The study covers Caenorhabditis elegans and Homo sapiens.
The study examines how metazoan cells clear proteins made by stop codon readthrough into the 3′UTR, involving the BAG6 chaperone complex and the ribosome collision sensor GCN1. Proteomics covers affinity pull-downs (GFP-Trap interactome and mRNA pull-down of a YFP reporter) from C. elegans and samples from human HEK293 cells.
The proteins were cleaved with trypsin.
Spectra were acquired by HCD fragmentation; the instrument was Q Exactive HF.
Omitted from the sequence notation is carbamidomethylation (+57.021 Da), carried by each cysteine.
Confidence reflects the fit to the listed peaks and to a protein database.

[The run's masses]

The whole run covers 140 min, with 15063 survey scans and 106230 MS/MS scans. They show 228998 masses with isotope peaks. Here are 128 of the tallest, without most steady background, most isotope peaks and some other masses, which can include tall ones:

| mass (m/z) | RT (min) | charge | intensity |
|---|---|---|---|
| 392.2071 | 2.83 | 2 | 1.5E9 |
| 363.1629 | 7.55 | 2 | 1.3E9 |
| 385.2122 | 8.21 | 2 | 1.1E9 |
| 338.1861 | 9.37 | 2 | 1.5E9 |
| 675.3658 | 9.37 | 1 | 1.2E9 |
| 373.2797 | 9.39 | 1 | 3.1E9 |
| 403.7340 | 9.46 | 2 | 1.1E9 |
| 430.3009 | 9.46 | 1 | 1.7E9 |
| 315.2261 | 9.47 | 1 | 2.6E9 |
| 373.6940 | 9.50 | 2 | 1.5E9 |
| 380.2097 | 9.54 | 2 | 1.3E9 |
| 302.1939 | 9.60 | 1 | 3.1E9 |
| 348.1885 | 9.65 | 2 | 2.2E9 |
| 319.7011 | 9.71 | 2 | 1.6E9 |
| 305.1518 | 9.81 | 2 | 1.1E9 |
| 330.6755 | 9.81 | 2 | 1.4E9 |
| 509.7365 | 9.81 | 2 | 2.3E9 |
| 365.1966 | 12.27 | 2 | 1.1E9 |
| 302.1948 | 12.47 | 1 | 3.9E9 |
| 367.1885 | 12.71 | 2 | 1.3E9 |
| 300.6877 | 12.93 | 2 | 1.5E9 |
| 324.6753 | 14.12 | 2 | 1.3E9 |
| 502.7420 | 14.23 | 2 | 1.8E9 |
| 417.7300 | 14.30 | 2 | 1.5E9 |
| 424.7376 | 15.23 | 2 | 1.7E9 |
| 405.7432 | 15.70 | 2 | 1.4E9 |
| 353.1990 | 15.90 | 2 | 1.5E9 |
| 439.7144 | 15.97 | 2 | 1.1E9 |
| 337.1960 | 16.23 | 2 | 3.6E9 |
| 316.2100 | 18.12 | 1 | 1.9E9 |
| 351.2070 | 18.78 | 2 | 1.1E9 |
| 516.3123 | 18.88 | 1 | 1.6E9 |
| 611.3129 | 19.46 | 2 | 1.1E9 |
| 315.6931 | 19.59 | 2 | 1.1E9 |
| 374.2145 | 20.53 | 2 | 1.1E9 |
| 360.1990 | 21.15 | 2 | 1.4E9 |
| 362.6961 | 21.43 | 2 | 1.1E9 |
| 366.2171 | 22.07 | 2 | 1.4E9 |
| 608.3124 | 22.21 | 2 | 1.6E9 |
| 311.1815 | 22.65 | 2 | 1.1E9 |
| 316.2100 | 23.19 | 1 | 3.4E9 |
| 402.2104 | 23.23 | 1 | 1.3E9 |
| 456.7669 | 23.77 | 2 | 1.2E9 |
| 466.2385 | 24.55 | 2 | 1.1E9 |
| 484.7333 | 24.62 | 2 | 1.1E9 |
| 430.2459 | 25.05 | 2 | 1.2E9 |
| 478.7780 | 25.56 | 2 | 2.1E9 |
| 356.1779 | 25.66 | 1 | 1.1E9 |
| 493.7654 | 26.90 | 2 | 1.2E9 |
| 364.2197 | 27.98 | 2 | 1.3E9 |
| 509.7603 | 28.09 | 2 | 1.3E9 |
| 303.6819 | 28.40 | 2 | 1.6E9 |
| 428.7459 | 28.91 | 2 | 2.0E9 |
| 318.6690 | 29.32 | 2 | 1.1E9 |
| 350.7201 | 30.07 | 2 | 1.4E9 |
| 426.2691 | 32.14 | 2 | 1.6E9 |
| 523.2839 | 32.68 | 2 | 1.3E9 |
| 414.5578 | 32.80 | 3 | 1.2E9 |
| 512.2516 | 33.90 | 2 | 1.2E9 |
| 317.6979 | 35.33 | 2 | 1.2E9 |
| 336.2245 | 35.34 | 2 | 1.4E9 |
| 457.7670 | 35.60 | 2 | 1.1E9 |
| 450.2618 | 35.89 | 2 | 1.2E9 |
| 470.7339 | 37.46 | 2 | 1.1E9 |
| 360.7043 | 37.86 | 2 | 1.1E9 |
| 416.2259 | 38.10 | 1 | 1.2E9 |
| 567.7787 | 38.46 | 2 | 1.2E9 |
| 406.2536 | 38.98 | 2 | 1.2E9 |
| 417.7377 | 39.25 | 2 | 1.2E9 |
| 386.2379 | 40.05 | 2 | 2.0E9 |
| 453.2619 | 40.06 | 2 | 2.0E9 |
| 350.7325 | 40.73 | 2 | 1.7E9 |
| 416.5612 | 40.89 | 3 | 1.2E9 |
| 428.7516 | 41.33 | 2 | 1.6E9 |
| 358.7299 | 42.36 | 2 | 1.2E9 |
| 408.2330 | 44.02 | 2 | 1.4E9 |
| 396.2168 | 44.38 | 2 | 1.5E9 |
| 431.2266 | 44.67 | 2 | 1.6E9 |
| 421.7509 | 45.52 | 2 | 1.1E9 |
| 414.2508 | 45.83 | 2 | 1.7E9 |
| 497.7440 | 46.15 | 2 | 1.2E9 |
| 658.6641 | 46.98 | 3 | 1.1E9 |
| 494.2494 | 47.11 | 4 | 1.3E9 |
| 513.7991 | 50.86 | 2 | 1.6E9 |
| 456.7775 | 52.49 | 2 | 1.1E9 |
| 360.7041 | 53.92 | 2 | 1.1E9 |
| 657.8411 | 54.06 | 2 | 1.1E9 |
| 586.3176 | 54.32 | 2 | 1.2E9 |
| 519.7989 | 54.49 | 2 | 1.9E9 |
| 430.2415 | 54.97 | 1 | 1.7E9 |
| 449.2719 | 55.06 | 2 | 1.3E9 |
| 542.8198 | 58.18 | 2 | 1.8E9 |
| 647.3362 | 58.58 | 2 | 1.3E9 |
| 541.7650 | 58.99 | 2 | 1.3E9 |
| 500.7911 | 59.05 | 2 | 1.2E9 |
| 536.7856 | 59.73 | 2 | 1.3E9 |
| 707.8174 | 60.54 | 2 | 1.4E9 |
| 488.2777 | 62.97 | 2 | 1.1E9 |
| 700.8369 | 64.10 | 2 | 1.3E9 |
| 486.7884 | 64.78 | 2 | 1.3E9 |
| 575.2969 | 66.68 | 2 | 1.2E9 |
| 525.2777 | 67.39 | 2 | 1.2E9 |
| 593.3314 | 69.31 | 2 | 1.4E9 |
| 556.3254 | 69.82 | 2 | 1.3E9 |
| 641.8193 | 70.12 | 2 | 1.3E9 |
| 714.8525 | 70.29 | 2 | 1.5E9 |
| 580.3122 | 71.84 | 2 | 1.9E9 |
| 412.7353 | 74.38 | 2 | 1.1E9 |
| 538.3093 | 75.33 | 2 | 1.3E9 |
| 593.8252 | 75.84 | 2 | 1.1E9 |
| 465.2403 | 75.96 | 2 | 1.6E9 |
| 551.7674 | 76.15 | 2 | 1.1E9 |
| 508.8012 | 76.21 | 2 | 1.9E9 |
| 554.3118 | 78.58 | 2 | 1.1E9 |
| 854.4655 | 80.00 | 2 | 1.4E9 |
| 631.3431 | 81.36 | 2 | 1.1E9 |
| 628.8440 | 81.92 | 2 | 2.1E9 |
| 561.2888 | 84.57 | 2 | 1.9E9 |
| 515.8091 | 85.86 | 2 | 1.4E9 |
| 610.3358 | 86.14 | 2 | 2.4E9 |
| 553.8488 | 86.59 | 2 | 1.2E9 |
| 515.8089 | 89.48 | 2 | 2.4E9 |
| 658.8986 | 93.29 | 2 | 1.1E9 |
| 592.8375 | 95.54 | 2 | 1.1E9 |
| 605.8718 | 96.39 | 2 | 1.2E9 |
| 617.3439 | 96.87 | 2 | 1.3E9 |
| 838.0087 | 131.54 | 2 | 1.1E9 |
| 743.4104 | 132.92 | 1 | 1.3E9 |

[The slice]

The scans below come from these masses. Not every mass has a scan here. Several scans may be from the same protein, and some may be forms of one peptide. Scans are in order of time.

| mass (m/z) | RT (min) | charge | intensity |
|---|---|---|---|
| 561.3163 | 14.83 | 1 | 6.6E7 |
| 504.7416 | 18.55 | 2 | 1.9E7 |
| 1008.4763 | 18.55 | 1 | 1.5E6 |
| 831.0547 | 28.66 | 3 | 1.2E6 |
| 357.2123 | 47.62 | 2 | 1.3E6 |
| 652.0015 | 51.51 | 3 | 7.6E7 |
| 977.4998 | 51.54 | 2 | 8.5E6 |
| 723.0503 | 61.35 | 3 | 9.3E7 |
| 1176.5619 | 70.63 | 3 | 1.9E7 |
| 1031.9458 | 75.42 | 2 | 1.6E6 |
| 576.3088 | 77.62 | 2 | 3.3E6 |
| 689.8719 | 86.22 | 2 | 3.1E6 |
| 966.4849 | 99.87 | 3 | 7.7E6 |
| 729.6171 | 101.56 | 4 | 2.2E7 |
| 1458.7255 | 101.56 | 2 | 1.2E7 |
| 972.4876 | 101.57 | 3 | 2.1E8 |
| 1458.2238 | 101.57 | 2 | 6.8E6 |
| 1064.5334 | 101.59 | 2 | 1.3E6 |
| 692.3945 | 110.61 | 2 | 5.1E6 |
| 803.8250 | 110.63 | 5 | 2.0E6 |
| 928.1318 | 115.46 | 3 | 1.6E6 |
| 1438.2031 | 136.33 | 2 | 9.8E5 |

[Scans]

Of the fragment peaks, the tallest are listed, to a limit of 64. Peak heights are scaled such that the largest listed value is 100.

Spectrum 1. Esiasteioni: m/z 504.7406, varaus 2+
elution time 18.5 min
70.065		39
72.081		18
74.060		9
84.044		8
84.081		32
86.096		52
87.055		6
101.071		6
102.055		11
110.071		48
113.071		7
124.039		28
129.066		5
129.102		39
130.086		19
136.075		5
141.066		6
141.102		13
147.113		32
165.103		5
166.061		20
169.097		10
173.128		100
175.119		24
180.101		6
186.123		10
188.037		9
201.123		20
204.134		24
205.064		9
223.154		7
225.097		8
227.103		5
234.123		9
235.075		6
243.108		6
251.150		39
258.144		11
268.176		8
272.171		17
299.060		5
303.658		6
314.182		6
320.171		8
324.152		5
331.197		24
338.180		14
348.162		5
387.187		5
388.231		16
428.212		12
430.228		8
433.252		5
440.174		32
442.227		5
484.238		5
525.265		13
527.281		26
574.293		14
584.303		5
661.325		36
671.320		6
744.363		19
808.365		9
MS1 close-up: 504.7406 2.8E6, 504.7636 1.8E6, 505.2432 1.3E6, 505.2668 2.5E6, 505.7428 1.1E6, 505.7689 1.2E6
Fragment ions:
mz,ion
72.081,immonium V
86.096,immonium L/I
87.055,immonium N
173.128,a2
175.119,y1
201.123,b2
348.162,b3
388.231,y3
442.227,b5-CH4SO
574.293,y5
661.325,y6
744.363,y7-CH4SO
808.365,y7
Match: SLM(ox)SADNVR (confidence 0.99)
Source protein: ATP-dependent RNA helicase DHX15 (DHX15, O43143, Homo sapiens)

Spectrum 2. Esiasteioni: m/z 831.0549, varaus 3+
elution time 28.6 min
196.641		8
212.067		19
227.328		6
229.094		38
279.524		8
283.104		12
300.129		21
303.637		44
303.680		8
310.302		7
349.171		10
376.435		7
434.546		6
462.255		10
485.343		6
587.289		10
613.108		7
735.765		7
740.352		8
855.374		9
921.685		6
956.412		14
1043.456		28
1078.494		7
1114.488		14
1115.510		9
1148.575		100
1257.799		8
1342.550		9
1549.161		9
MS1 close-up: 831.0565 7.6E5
Fragment ions: none
Match: none found

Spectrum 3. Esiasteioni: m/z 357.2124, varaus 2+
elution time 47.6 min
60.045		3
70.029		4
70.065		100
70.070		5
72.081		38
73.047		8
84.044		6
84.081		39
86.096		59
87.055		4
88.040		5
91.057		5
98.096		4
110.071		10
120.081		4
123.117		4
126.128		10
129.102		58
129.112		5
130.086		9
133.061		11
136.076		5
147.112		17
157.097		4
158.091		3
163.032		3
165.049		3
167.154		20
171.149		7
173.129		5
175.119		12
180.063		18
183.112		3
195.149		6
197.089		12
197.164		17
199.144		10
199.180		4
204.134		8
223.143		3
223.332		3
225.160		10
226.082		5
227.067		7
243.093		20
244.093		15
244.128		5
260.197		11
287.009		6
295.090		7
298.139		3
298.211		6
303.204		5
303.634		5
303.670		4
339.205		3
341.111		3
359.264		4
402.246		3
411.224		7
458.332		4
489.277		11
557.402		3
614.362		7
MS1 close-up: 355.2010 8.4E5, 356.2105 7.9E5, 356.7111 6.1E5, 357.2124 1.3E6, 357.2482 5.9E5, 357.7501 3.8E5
Fragment ions:
mz,ion
70.065,immonium P
72.081,immonium V
84.081,immonium K-NH3
88.040,immonium D
129.102,y1-H2O
130.086,y1-NH3
147.112,y1
171.149,a2
199.144,b2
204.134,y2
303.204,y3
411.224,b4
Match: VVPDVGK (confidence 0.98)
Source protein: Steroidogenic acute regulatory protein, mitochondrial (STAR, P49675, Homo sapiens)

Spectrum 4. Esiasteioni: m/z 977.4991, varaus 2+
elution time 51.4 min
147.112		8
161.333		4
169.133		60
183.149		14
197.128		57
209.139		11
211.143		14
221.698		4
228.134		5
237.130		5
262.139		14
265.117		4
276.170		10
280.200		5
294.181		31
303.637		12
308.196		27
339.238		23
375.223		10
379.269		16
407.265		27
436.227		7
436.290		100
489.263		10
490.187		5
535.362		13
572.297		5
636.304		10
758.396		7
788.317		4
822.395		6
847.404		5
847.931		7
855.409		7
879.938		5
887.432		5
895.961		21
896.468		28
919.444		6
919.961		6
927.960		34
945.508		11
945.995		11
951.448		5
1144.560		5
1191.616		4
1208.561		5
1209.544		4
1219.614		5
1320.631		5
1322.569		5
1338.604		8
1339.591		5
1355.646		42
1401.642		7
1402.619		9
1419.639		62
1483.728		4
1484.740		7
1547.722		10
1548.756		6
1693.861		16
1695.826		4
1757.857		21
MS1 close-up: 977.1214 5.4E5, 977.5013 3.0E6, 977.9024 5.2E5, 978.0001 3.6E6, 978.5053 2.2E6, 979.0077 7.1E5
Fragment ions:
mz,ion
147.112,y1
169.133,a2
183.149,internal PI-CO
197.128,b2
211.143,internal PI
228.134,internal NL
262.139,y2
276.170,b3-H2O
294.181,b3
308.196,internal PPI
339.238,internal PIK
375.223,y3
379.269,a4
407.265,b4
436.290,internal PPIK
489.263,y4
535.362,b5
636.304,y5
822.395,y7
895.961,y17-CH4SO^2
896.468,y17-CH4SO^2 M+1
919.444,y17-NH3^2
927.960,y17^2
951.448,y8
1208.561,y11
1219.614,b12
1322.569,y12
1355.646,y13-CH4SO
1401.642,y13-H2O
1402.619,y13-NH3
1419.639,y13
1483.728,y14-CH4SO
1484.740,y14-CH4SO M+1
1547.722,y14
1693.861,y16-CH4SO
1757.857,y16
Match: VPPIKPNAGEESVM(ox)NLDK (confidence 0.99)
Source protein: Succinate dehydrogenase [ubiquinone] flavoprotein subunit, mitochondrial (SDHA, P31040, Homo sapiens)

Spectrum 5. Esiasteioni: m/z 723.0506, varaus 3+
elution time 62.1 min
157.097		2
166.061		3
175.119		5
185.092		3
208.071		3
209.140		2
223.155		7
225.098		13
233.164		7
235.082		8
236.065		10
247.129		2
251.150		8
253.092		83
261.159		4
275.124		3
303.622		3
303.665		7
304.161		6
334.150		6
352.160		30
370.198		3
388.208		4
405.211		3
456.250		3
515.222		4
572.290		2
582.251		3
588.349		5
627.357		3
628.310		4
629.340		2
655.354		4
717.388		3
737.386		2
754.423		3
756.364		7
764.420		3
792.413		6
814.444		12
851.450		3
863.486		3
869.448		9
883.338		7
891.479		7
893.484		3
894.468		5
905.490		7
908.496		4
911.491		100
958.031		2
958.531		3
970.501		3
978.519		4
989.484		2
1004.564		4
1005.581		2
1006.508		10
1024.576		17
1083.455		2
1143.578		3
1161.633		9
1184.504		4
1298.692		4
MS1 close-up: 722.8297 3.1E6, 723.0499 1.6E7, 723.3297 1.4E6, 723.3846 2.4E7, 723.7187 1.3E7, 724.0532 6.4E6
Fragment ions:
mz,ion
175.119,y1
223.155,internal LH-CO
225.098,a2
235.082,b2-H2O
247.129,internal HH-CO
251.150,internal LH
253.092,b2
275.124,internal HH
334.150,b3-H2O
352.160,b3
388.208,internal LHH
405.211,internal YLQ
456.250,y8^2
515.222,b4
572.290,b9^2
588.349,y5
628.310,b5
717.388,y6
756.364,b6
814.444,y7
869.448,b7
893.484,y8-H2O
894.468,y8-NH3
908.496,y15^2
911.491,y8
958.031,y16^2
958.531,y16^2 M+1
978.519,a8
989.484,b8-NH3
1006.508,b8
1024.576,y9
1161.633,y10
1298.692,y11
Match: DHVYLQLHHLPPEQLATR (confidence 0.99)
Source protein: Succinate dehydrogenase [ubiquinone] flavoprotein subunit, mitochondrial (SDHA, P31040, Homo sapiens)

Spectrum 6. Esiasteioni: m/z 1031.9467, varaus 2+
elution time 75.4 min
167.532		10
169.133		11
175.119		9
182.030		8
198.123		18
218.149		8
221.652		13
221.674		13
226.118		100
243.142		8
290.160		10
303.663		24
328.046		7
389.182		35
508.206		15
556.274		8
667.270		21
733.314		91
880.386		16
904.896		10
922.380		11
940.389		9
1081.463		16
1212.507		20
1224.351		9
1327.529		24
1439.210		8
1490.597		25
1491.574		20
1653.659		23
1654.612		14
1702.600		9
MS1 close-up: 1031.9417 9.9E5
Fragment ions:
mz,ion
218.149,y2
389.182,internal PQY
556.274,b5-NH3
667.270,internal PQYYD
733.314,y6
880.386,y7
1081.463,y9
1212.507,y10
1327.529,y11
1490.597,y12
1653.659,y13
Match: IAPQYYDMSNFPQ(deam)CEAK (confidence 0.65)
Source protein: ATP-dependent RNA helicase DHX15 (DHX15, O43143, Homo sapiens), if the peptide is right

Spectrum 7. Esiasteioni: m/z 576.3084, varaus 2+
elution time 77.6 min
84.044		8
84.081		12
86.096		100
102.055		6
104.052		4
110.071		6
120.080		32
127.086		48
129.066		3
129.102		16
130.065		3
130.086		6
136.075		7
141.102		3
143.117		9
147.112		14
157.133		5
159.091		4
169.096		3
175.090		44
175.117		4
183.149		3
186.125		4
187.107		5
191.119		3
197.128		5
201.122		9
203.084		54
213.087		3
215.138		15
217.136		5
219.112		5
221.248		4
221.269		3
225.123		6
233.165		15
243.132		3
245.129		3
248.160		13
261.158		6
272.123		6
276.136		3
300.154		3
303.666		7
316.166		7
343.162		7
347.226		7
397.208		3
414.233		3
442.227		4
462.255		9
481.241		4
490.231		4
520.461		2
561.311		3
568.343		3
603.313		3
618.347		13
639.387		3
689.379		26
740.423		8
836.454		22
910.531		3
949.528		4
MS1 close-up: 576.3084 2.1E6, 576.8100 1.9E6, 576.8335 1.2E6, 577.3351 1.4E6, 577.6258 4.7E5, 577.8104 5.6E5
Fragment ions:
mz,ion
84.081,immonium K-NH3
86.096,immonium L/I
104.052,immonium M
120.080,immonium F
129.066,internal AG
129.102,y1-H2O
130.086,y1-NH3
147.112,y1
175.090,a2
191.119,internal FA-CO
201.122,internal VT
203.084,b2
217.136,internal MI-CO
219.112,internal FA
233.165,internal IF-CO
245.129,internal MI
248.160,y2
261.158,internal IF
272.123,internal GVD
276.136,internal FAG
316.166,b3
343.162,internal AGVD
347.226,y3
462.255,y4
618.347,y6
689.379,y7
836.454,y8
949.528,y9
Match: AMIFAGVDVTK (confidence 0.99)
Source protein: Succinate dehydrogenase [ubiquinone] flavoprotein subunit, mitochondrial (SDHA, P31040, Homo sapiens) (or a close relative)

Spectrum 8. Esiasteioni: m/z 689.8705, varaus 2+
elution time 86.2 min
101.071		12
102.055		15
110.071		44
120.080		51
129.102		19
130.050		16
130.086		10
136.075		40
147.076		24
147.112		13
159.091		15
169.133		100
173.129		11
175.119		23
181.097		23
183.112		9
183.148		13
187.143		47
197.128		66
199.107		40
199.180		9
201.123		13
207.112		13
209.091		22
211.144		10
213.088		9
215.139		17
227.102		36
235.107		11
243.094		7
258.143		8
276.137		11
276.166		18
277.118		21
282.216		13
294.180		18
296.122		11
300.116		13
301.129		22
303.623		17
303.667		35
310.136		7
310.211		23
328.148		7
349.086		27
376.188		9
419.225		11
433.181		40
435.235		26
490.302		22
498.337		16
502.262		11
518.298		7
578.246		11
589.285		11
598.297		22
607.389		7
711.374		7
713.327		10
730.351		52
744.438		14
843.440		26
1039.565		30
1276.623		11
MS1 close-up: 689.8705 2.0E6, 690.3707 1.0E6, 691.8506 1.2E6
Fragment ions:
mz,ion
102.055,a1
110.071,immonium H
136.075,immonium Y
199.107,a2
209.091,b2-H2O
227.102,b2
296.122,y2
310.211,internal IPV
419.225,b4-H2O
433.181,y3
435.235,internal PTVH
518.298,b5-H2O
598.297,internal PTVHY
713.327,y6-NH3
730.351,y6
843.440,y7
1039.565,y9
Match: EPIPVLPTVHYN (confidence 0.75); or EPIPVIPTVHYN (confidence 0.25)
Source protein: Succinate dehydrogenase [ubiquinone] flavoprotein subunit, mitochondrial (SDHA, P31040, Homo sapiens) (or a close relative)

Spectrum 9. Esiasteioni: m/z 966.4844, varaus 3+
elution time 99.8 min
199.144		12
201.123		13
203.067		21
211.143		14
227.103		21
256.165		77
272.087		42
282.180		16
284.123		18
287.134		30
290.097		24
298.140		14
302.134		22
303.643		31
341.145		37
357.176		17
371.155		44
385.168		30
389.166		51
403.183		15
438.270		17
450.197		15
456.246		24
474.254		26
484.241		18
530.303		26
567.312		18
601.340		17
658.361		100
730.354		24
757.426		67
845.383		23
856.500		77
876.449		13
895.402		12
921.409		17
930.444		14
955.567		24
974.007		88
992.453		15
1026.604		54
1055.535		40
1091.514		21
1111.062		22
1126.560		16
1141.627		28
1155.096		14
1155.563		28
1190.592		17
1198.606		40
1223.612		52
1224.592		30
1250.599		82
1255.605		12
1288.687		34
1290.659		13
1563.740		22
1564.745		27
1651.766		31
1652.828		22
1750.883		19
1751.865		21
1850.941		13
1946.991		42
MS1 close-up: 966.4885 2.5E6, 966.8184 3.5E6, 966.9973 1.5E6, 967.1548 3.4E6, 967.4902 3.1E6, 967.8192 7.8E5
Fragment ions:
mz,ion
199.144,internal VV
201.123,internal SI
203.067,internal SD
256.165,internal VVG
272.087,internal SDS-H2O
284.123,b3-H2O
287.134,internal SAQ
290.097,internal SDS
302.134,b3
371.155,b4-H2O
389.166,b4
403.183,internal SDSI
450.197,internal SAQY
484.241,b5-H2O
530.303,y6
601.340,y7
658.361,y8
757.426,y9
856.500,y10
955.567,y11
974.007,y20^2
1026.604,y12
1055.535,y21^2
1111.062,y22-NH3^2
1141.627,y13
1155.096,y23^2
1198.606,y24^2
1288.687,y14
1750.883,y18
1946.991,y20
Match: VSDSISAQYPVVD(-h2o)HEFDAVVVGAGGAGLR (confidence 0.75); or VSDSISAQYPVVDHE(-h2o)FDAVVVGAGGAGLR (confidence 0.10)
Source protein: Succinate dehydrogenase [ubiquinone] flavoprotein subunit, mitochondrial (SDHA, P31040, Homo sapiens)

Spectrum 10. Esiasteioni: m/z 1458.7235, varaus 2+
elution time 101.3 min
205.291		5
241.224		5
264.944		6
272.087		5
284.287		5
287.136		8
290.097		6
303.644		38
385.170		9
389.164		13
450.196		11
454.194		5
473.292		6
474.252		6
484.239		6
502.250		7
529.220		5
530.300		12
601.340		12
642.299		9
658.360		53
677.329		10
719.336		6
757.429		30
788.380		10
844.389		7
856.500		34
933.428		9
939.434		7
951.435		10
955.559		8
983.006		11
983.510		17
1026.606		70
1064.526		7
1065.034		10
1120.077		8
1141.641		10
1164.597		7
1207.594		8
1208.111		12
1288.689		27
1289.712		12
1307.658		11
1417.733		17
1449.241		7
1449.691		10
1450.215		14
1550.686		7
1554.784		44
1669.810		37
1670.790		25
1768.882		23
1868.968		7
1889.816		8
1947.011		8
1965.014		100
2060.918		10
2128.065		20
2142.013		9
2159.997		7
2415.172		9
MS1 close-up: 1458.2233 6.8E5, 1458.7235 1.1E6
Fragment ions:
mz,ion
272.087,internal SDS-H2O
287.136,internal SAQ
290.097,internal SDS
389.164,b4
450.196,internal SAQY
473.292,y5
474.252,a5
484.239,b5-H2O
502.250,b5
530.300,y6
601.340,y7
642.299,b7-H2O
658.360,y8
757.429,y9
788.380,b8
856.500,y10
933.428,b9-H2O
951.435,b9
955.559,y11
983.006,y20^2
983.510,y20^2 M+1
1026.606,y12
1064.526,y21^2
1065.034,y21^2 M+1
1120.077,y22-NH3^2
1141.641,y13
1207.594,y24^2
1288.689,y14
1307.658,y26^2
1417.733,y15
1449.241,p-H2O^2
1449.691,p-NH3^2
1554.784,y16
1669.810,y17
1768.882,y18
1889.816,b17
1947.011,y20-H2O
1965.014,y20
2128.065,y21
2142.013,b20-NH3
Match: VSDSISAQYPVVDHEFDAVVVGAGGAGLR with an M+1 precursor (confidence 0.90)
Source protein: Succinate dehydrogenase [ubiquinone] flavoprotein subunit, mitochondrial (SDHA, P31040, Homo sapiens)

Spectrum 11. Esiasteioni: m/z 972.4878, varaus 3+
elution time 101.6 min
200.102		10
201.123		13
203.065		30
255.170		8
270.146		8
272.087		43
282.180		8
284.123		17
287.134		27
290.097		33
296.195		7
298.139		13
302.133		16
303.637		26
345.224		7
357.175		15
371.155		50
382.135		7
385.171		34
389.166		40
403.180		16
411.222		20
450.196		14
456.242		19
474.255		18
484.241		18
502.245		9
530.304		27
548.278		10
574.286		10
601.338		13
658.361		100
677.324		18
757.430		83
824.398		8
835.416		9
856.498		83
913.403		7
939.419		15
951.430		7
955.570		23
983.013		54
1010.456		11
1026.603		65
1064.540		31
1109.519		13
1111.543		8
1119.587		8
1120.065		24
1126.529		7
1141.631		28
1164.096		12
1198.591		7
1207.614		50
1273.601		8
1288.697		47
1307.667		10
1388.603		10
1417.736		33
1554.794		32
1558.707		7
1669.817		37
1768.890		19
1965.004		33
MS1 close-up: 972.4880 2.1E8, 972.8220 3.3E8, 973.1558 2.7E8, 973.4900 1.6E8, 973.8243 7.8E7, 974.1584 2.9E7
Fragment ions:
mz,ion
200.102,internal AQ
201.123,internal SI
203.065,internal SD
272.087,internal SDS-H2O
284.123,b3-H2O
287.134,internal SAQ
290.097,internal SDS
296.195,internal PVV
302.133,b3
345.224,y3
371.155,b4-H2O
382.135,internal DHE
389.166,b4
403.180,internal SDSI
411.222,internal PVVD
450.196,internal SAQY
474.255,a5
484.241,b5-H2O
502.245,b5
530.304,y6
548.278,internal PVVDH
601.338,y7
658.361,y8
677.324,internal PVVDHE
757.430,y9
835.416,y17^2
856.498,y10
951.430,b9
955.570,y11
983.013,y20^2
1026.603,y12
1064.540,y21^2
1120.065,y22-NH3^2
1141.631,y13
1164.096,y23^2
1198.591,y24-H2O^2
1207.614,y24^2
1288.697,y14
1307.667,y26^2
1417.736,y15
1554.794,y16
1669.817,y17
1768.890,y18
1965.004,y20
Match: VSDSISAQYPVVDHEFDAVVVGAGGAGLR (confidence 0.99)
Source protein: Succinate dehydrogenase [ubiquinone] flavoprotein subunit, mitochondrial (SDHA, P31040, Homo sapiens)

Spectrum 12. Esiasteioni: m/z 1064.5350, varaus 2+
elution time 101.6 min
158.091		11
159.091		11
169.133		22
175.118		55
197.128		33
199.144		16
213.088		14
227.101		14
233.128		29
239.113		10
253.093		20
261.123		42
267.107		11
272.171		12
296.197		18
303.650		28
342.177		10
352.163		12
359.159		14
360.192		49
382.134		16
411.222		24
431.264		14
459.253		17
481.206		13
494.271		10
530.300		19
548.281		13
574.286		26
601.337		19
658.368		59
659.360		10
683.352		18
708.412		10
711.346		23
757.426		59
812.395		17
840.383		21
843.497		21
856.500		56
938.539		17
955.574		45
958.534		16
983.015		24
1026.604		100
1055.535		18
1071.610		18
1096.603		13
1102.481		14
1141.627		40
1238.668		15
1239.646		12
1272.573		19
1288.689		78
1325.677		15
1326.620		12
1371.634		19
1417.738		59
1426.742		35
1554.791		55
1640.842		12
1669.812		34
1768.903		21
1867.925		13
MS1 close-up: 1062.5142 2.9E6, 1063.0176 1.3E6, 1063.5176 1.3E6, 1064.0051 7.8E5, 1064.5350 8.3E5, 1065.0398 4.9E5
Relative to scan 11, the neutral mass is about 787.39 Da lighter. Shared peaks include scan 11's y12, y13, y14, y15, y16, y17, y18 and y20^2.
Fragment ions:
mz,ion
158.091,y1-NH3
169.133,internal PV-CO
175.118,y1
197.128,internal PV
199.144,internal VV
233.128,a2
239.113,internal HE-CO
253.093,internal DH
261.123,b2
267.107,internal HE
296.197,internal PVV
342.177,b3-H2O
352.163,internal VDH
360.192,b3
382.134,internal DHE
411.222,internal PVVD
431.264,a4
459.253,b4
481.206,internal VDHE
530.300,y6
548.281,internal PVVDH
574.286,b5
601.337,y7
658.368,y8
683.352,a6
711.346,b6
757.426,y9
812.395,a7
840.383,b7
856.500,y10
938.539,y11-NH3
955.574,y11
983.015,y20^2
1026.604,y12
1055.535,p-H2O^2
1102.481,b9
1141.627,y13
1272.573,b11
1288.689,y14
1371.634,b12
1417.738,y15
1554.791,y16
1669.812,y17
1768.903,y18
Match: YPVVDHEFDAVVVGAGGAGLR (confidence 0.99)
Source protein: Succinate dehydrogenase [ubiquinone] flavoprotein subunit, mitochondrial (SDHA, P31040, Homo sapiens)

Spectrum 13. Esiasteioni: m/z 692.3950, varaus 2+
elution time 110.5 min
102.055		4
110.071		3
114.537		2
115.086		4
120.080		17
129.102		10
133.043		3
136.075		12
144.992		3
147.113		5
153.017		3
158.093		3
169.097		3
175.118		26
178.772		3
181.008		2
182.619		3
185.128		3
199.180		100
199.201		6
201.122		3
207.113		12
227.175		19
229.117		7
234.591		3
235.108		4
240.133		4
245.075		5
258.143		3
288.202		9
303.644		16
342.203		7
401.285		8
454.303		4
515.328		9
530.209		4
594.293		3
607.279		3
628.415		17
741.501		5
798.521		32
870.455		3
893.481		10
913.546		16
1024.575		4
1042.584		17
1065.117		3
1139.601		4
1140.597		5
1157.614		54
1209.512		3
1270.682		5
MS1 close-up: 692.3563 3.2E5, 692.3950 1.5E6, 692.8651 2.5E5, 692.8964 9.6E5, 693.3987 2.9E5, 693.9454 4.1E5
Fragment ions:
mz,ion
102.055,immonium E
158.093,y1-NH3
175.118,y1
199.180,a2
201.122,internal ID-CO
227.175,b2
229.117,internal ID
245.075,internal DE
288.202,y2
342.203,b3
401.285,y3
454.303,internal LLNL
515.328,y4
628.415,y5
741.501,y6
798.521,y7
913.546,y8
1024.575,y9-H2O
1042.584,y9
1139.601,y10-H2O
1140.597,y10-NH3
1157.614,y10
1270.682,y11
Match: IIDEDGLLNLIR (confidence 0.99)
Source protein: Replication factor C subunit 1 (RFC1, P35251, Homo sapiens)

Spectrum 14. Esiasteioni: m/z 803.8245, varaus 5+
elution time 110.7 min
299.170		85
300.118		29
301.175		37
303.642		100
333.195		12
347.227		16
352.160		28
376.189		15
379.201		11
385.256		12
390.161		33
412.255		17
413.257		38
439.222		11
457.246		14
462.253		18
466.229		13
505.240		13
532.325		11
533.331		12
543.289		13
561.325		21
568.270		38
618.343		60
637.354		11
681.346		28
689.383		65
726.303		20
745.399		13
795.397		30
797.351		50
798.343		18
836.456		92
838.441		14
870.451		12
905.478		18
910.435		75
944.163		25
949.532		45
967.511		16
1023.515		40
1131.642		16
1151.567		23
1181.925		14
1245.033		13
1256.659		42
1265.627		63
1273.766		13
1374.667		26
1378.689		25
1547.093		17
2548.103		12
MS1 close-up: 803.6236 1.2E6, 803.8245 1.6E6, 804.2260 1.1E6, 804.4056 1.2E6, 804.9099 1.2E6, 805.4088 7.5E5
Fragment ions:
mz,ion
347.227,y3
352.160,b3
462.253,y4
561.325,y5
618.343,y6
689.383,y7
836.456,y8
949.532,y9
1256.659,b10
Match: DHVYLQLHHLPPEQLATRLPGISETAM(ox)IFAGVDVTK with an M+2 precursor (confidence 0.75); or DHVYLQLHHLPPEQLATRLP(ox)GISETAMIFAGVDVTK with an M+2 precursor (confidence 0.10)
Source protein: Succinate dehydrogenase [ubiquinone] flavoprotein subunit, mitochondrial (SDHA, P31040, Homo sapiens)

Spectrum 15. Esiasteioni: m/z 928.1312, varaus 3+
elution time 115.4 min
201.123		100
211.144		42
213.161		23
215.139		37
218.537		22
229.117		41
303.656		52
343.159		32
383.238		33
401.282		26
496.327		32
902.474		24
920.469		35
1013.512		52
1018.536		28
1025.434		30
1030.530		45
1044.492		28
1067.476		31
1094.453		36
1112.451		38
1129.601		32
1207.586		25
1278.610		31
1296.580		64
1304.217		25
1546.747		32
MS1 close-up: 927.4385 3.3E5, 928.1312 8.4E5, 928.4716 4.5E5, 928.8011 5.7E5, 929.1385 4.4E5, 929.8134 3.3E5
Fragment ions:
mz,ion
201.123,internal SI
211.144,internal PL
229.117,internal DL
383.238,y3
496.327,y4
902.474,y7
1013.512,y8-NH3
1018.536,y17^2
1025.434,b8
1030.530,y8
1094.453,b9-H2O
1112.451,b9
1129.601,y9
1296.580,b11
Match: SDLFFHDYSIAPLFVQENYIHVK (confidence 0.90)
Source protein: Replication factor C subunit 1 (RFC1, P35251, Homo sapiens)

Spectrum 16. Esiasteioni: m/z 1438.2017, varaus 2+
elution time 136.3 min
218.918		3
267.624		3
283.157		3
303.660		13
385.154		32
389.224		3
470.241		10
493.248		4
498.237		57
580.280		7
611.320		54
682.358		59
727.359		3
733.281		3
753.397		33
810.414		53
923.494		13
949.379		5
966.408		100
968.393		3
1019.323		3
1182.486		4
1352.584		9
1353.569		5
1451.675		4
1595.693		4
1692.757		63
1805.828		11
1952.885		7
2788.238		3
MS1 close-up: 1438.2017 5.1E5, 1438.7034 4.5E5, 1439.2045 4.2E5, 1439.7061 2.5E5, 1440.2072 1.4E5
Fragment ions:
mz,ion
385.154,b3
470.241,a4
493.248,y4
498.237,b4
580.280,y5
611.320,b5
682.358,b6
753.397,b7
810.414,b8
923.494,b9
949.379,y8-NH3
966.408,y8
1182.486,y10
1352.584,y12
1451.675,y13
1595.693,y15
1692.757,y16
1805.828,y17
1952.885,y18
Match: CLQ(-nh3)ILAAGLFLPGSVGITDPCESGNFR (confidence 0.75)
Source protein: Interleukin enhancer-binding factor 2 (ILF2, Q12905, Homo sapiens), if the peptide is right

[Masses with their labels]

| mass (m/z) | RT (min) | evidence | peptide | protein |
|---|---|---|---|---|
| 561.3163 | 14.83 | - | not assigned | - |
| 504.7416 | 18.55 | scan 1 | SLM(ox)SADNVR | DHX15 |
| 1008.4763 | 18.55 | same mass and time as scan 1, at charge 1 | SLM(ox)SADNVR | DHX15 |
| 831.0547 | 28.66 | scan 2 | not assigned | - |
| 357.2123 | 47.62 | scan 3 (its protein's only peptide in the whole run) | VVPDVGK | STAR (rests on one peptide) |
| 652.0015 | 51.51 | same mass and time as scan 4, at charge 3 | VPPIKPNAGEESVM(ox)NLDK | SDHA |
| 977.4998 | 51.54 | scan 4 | VPPIKPNAGEESVM(ox)NLDK | SDHA |
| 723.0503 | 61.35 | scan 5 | DHVYLQLHHLPPEQLATR | SDHA |
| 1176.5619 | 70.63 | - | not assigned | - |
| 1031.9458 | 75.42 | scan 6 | IAPQYYDMSNFPQ(deam)CEAK (uncertain) | DHX15, if the peptide is right |
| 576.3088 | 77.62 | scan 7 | AMIFAGVDVTK | SDHA (or a close relative) |
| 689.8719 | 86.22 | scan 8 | EPIPVLPTVHYN (I or L uncertain) | SDHA (or a close relative) |
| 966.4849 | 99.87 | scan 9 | VSDSISAQYPVVD(-h2o)HEFDAVVVGAGGAGLR (site uncertain) | SDHA |
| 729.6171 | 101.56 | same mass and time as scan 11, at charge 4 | VSDSISAQYPVVDHEFDAVVVGAGGAGLR | SDHA |
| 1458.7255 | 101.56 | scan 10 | VSDSISAQYPVVDHEFDAVVVGAGGAGLR with an M+1 precursor | SDHA |
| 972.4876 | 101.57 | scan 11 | VSDSISAQYPVVDHEFDAVVVGAGGAGLR | SDHA |
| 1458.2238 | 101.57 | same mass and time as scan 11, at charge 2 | VSDSISAQYPVVDHEFDAVVVGAGGAGLR | SDHA |
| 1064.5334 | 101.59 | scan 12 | YPVVDHEFDAVVVGAGGAGLR | SDHA |
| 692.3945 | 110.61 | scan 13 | IIDEDGLLNLIR | RFC1 |
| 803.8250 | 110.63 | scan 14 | DHVYLQLHHLPPEQLATRLPGISETAM(ox)IFAGVDVTK with an M+2 precursor (site uncertain) | SDHA |
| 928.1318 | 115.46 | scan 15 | SDLFFHDYSIAPLFVQENYIHVK | RFC1 |
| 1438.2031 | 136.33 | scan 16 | CLQ(-nh3)ILAAGLFLPGSVGITDPCESGNFR (uncertain) | ILF2, if the peptide is right |

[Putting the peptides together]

- Scans 4, 5, 7, 8, 9, 10, 11, 12 and 14: 7 peptides of Succinate dehydrogenase [ubiquinone] flavoprotein subunit, mitochondrial (SDHA, P31040, Homo sapiens). These scans cover residues 47-75, 362-409 and 481-498 of its 664 residues. 2 of the peptides could also come from a close relative.
- Scans 13 and 15: 2 peptides of Replication factor C subunit 1 (RFC1, P35251, Homo sapiens). These scans cover residues 469-480 and 871-893 of its 1148 residues.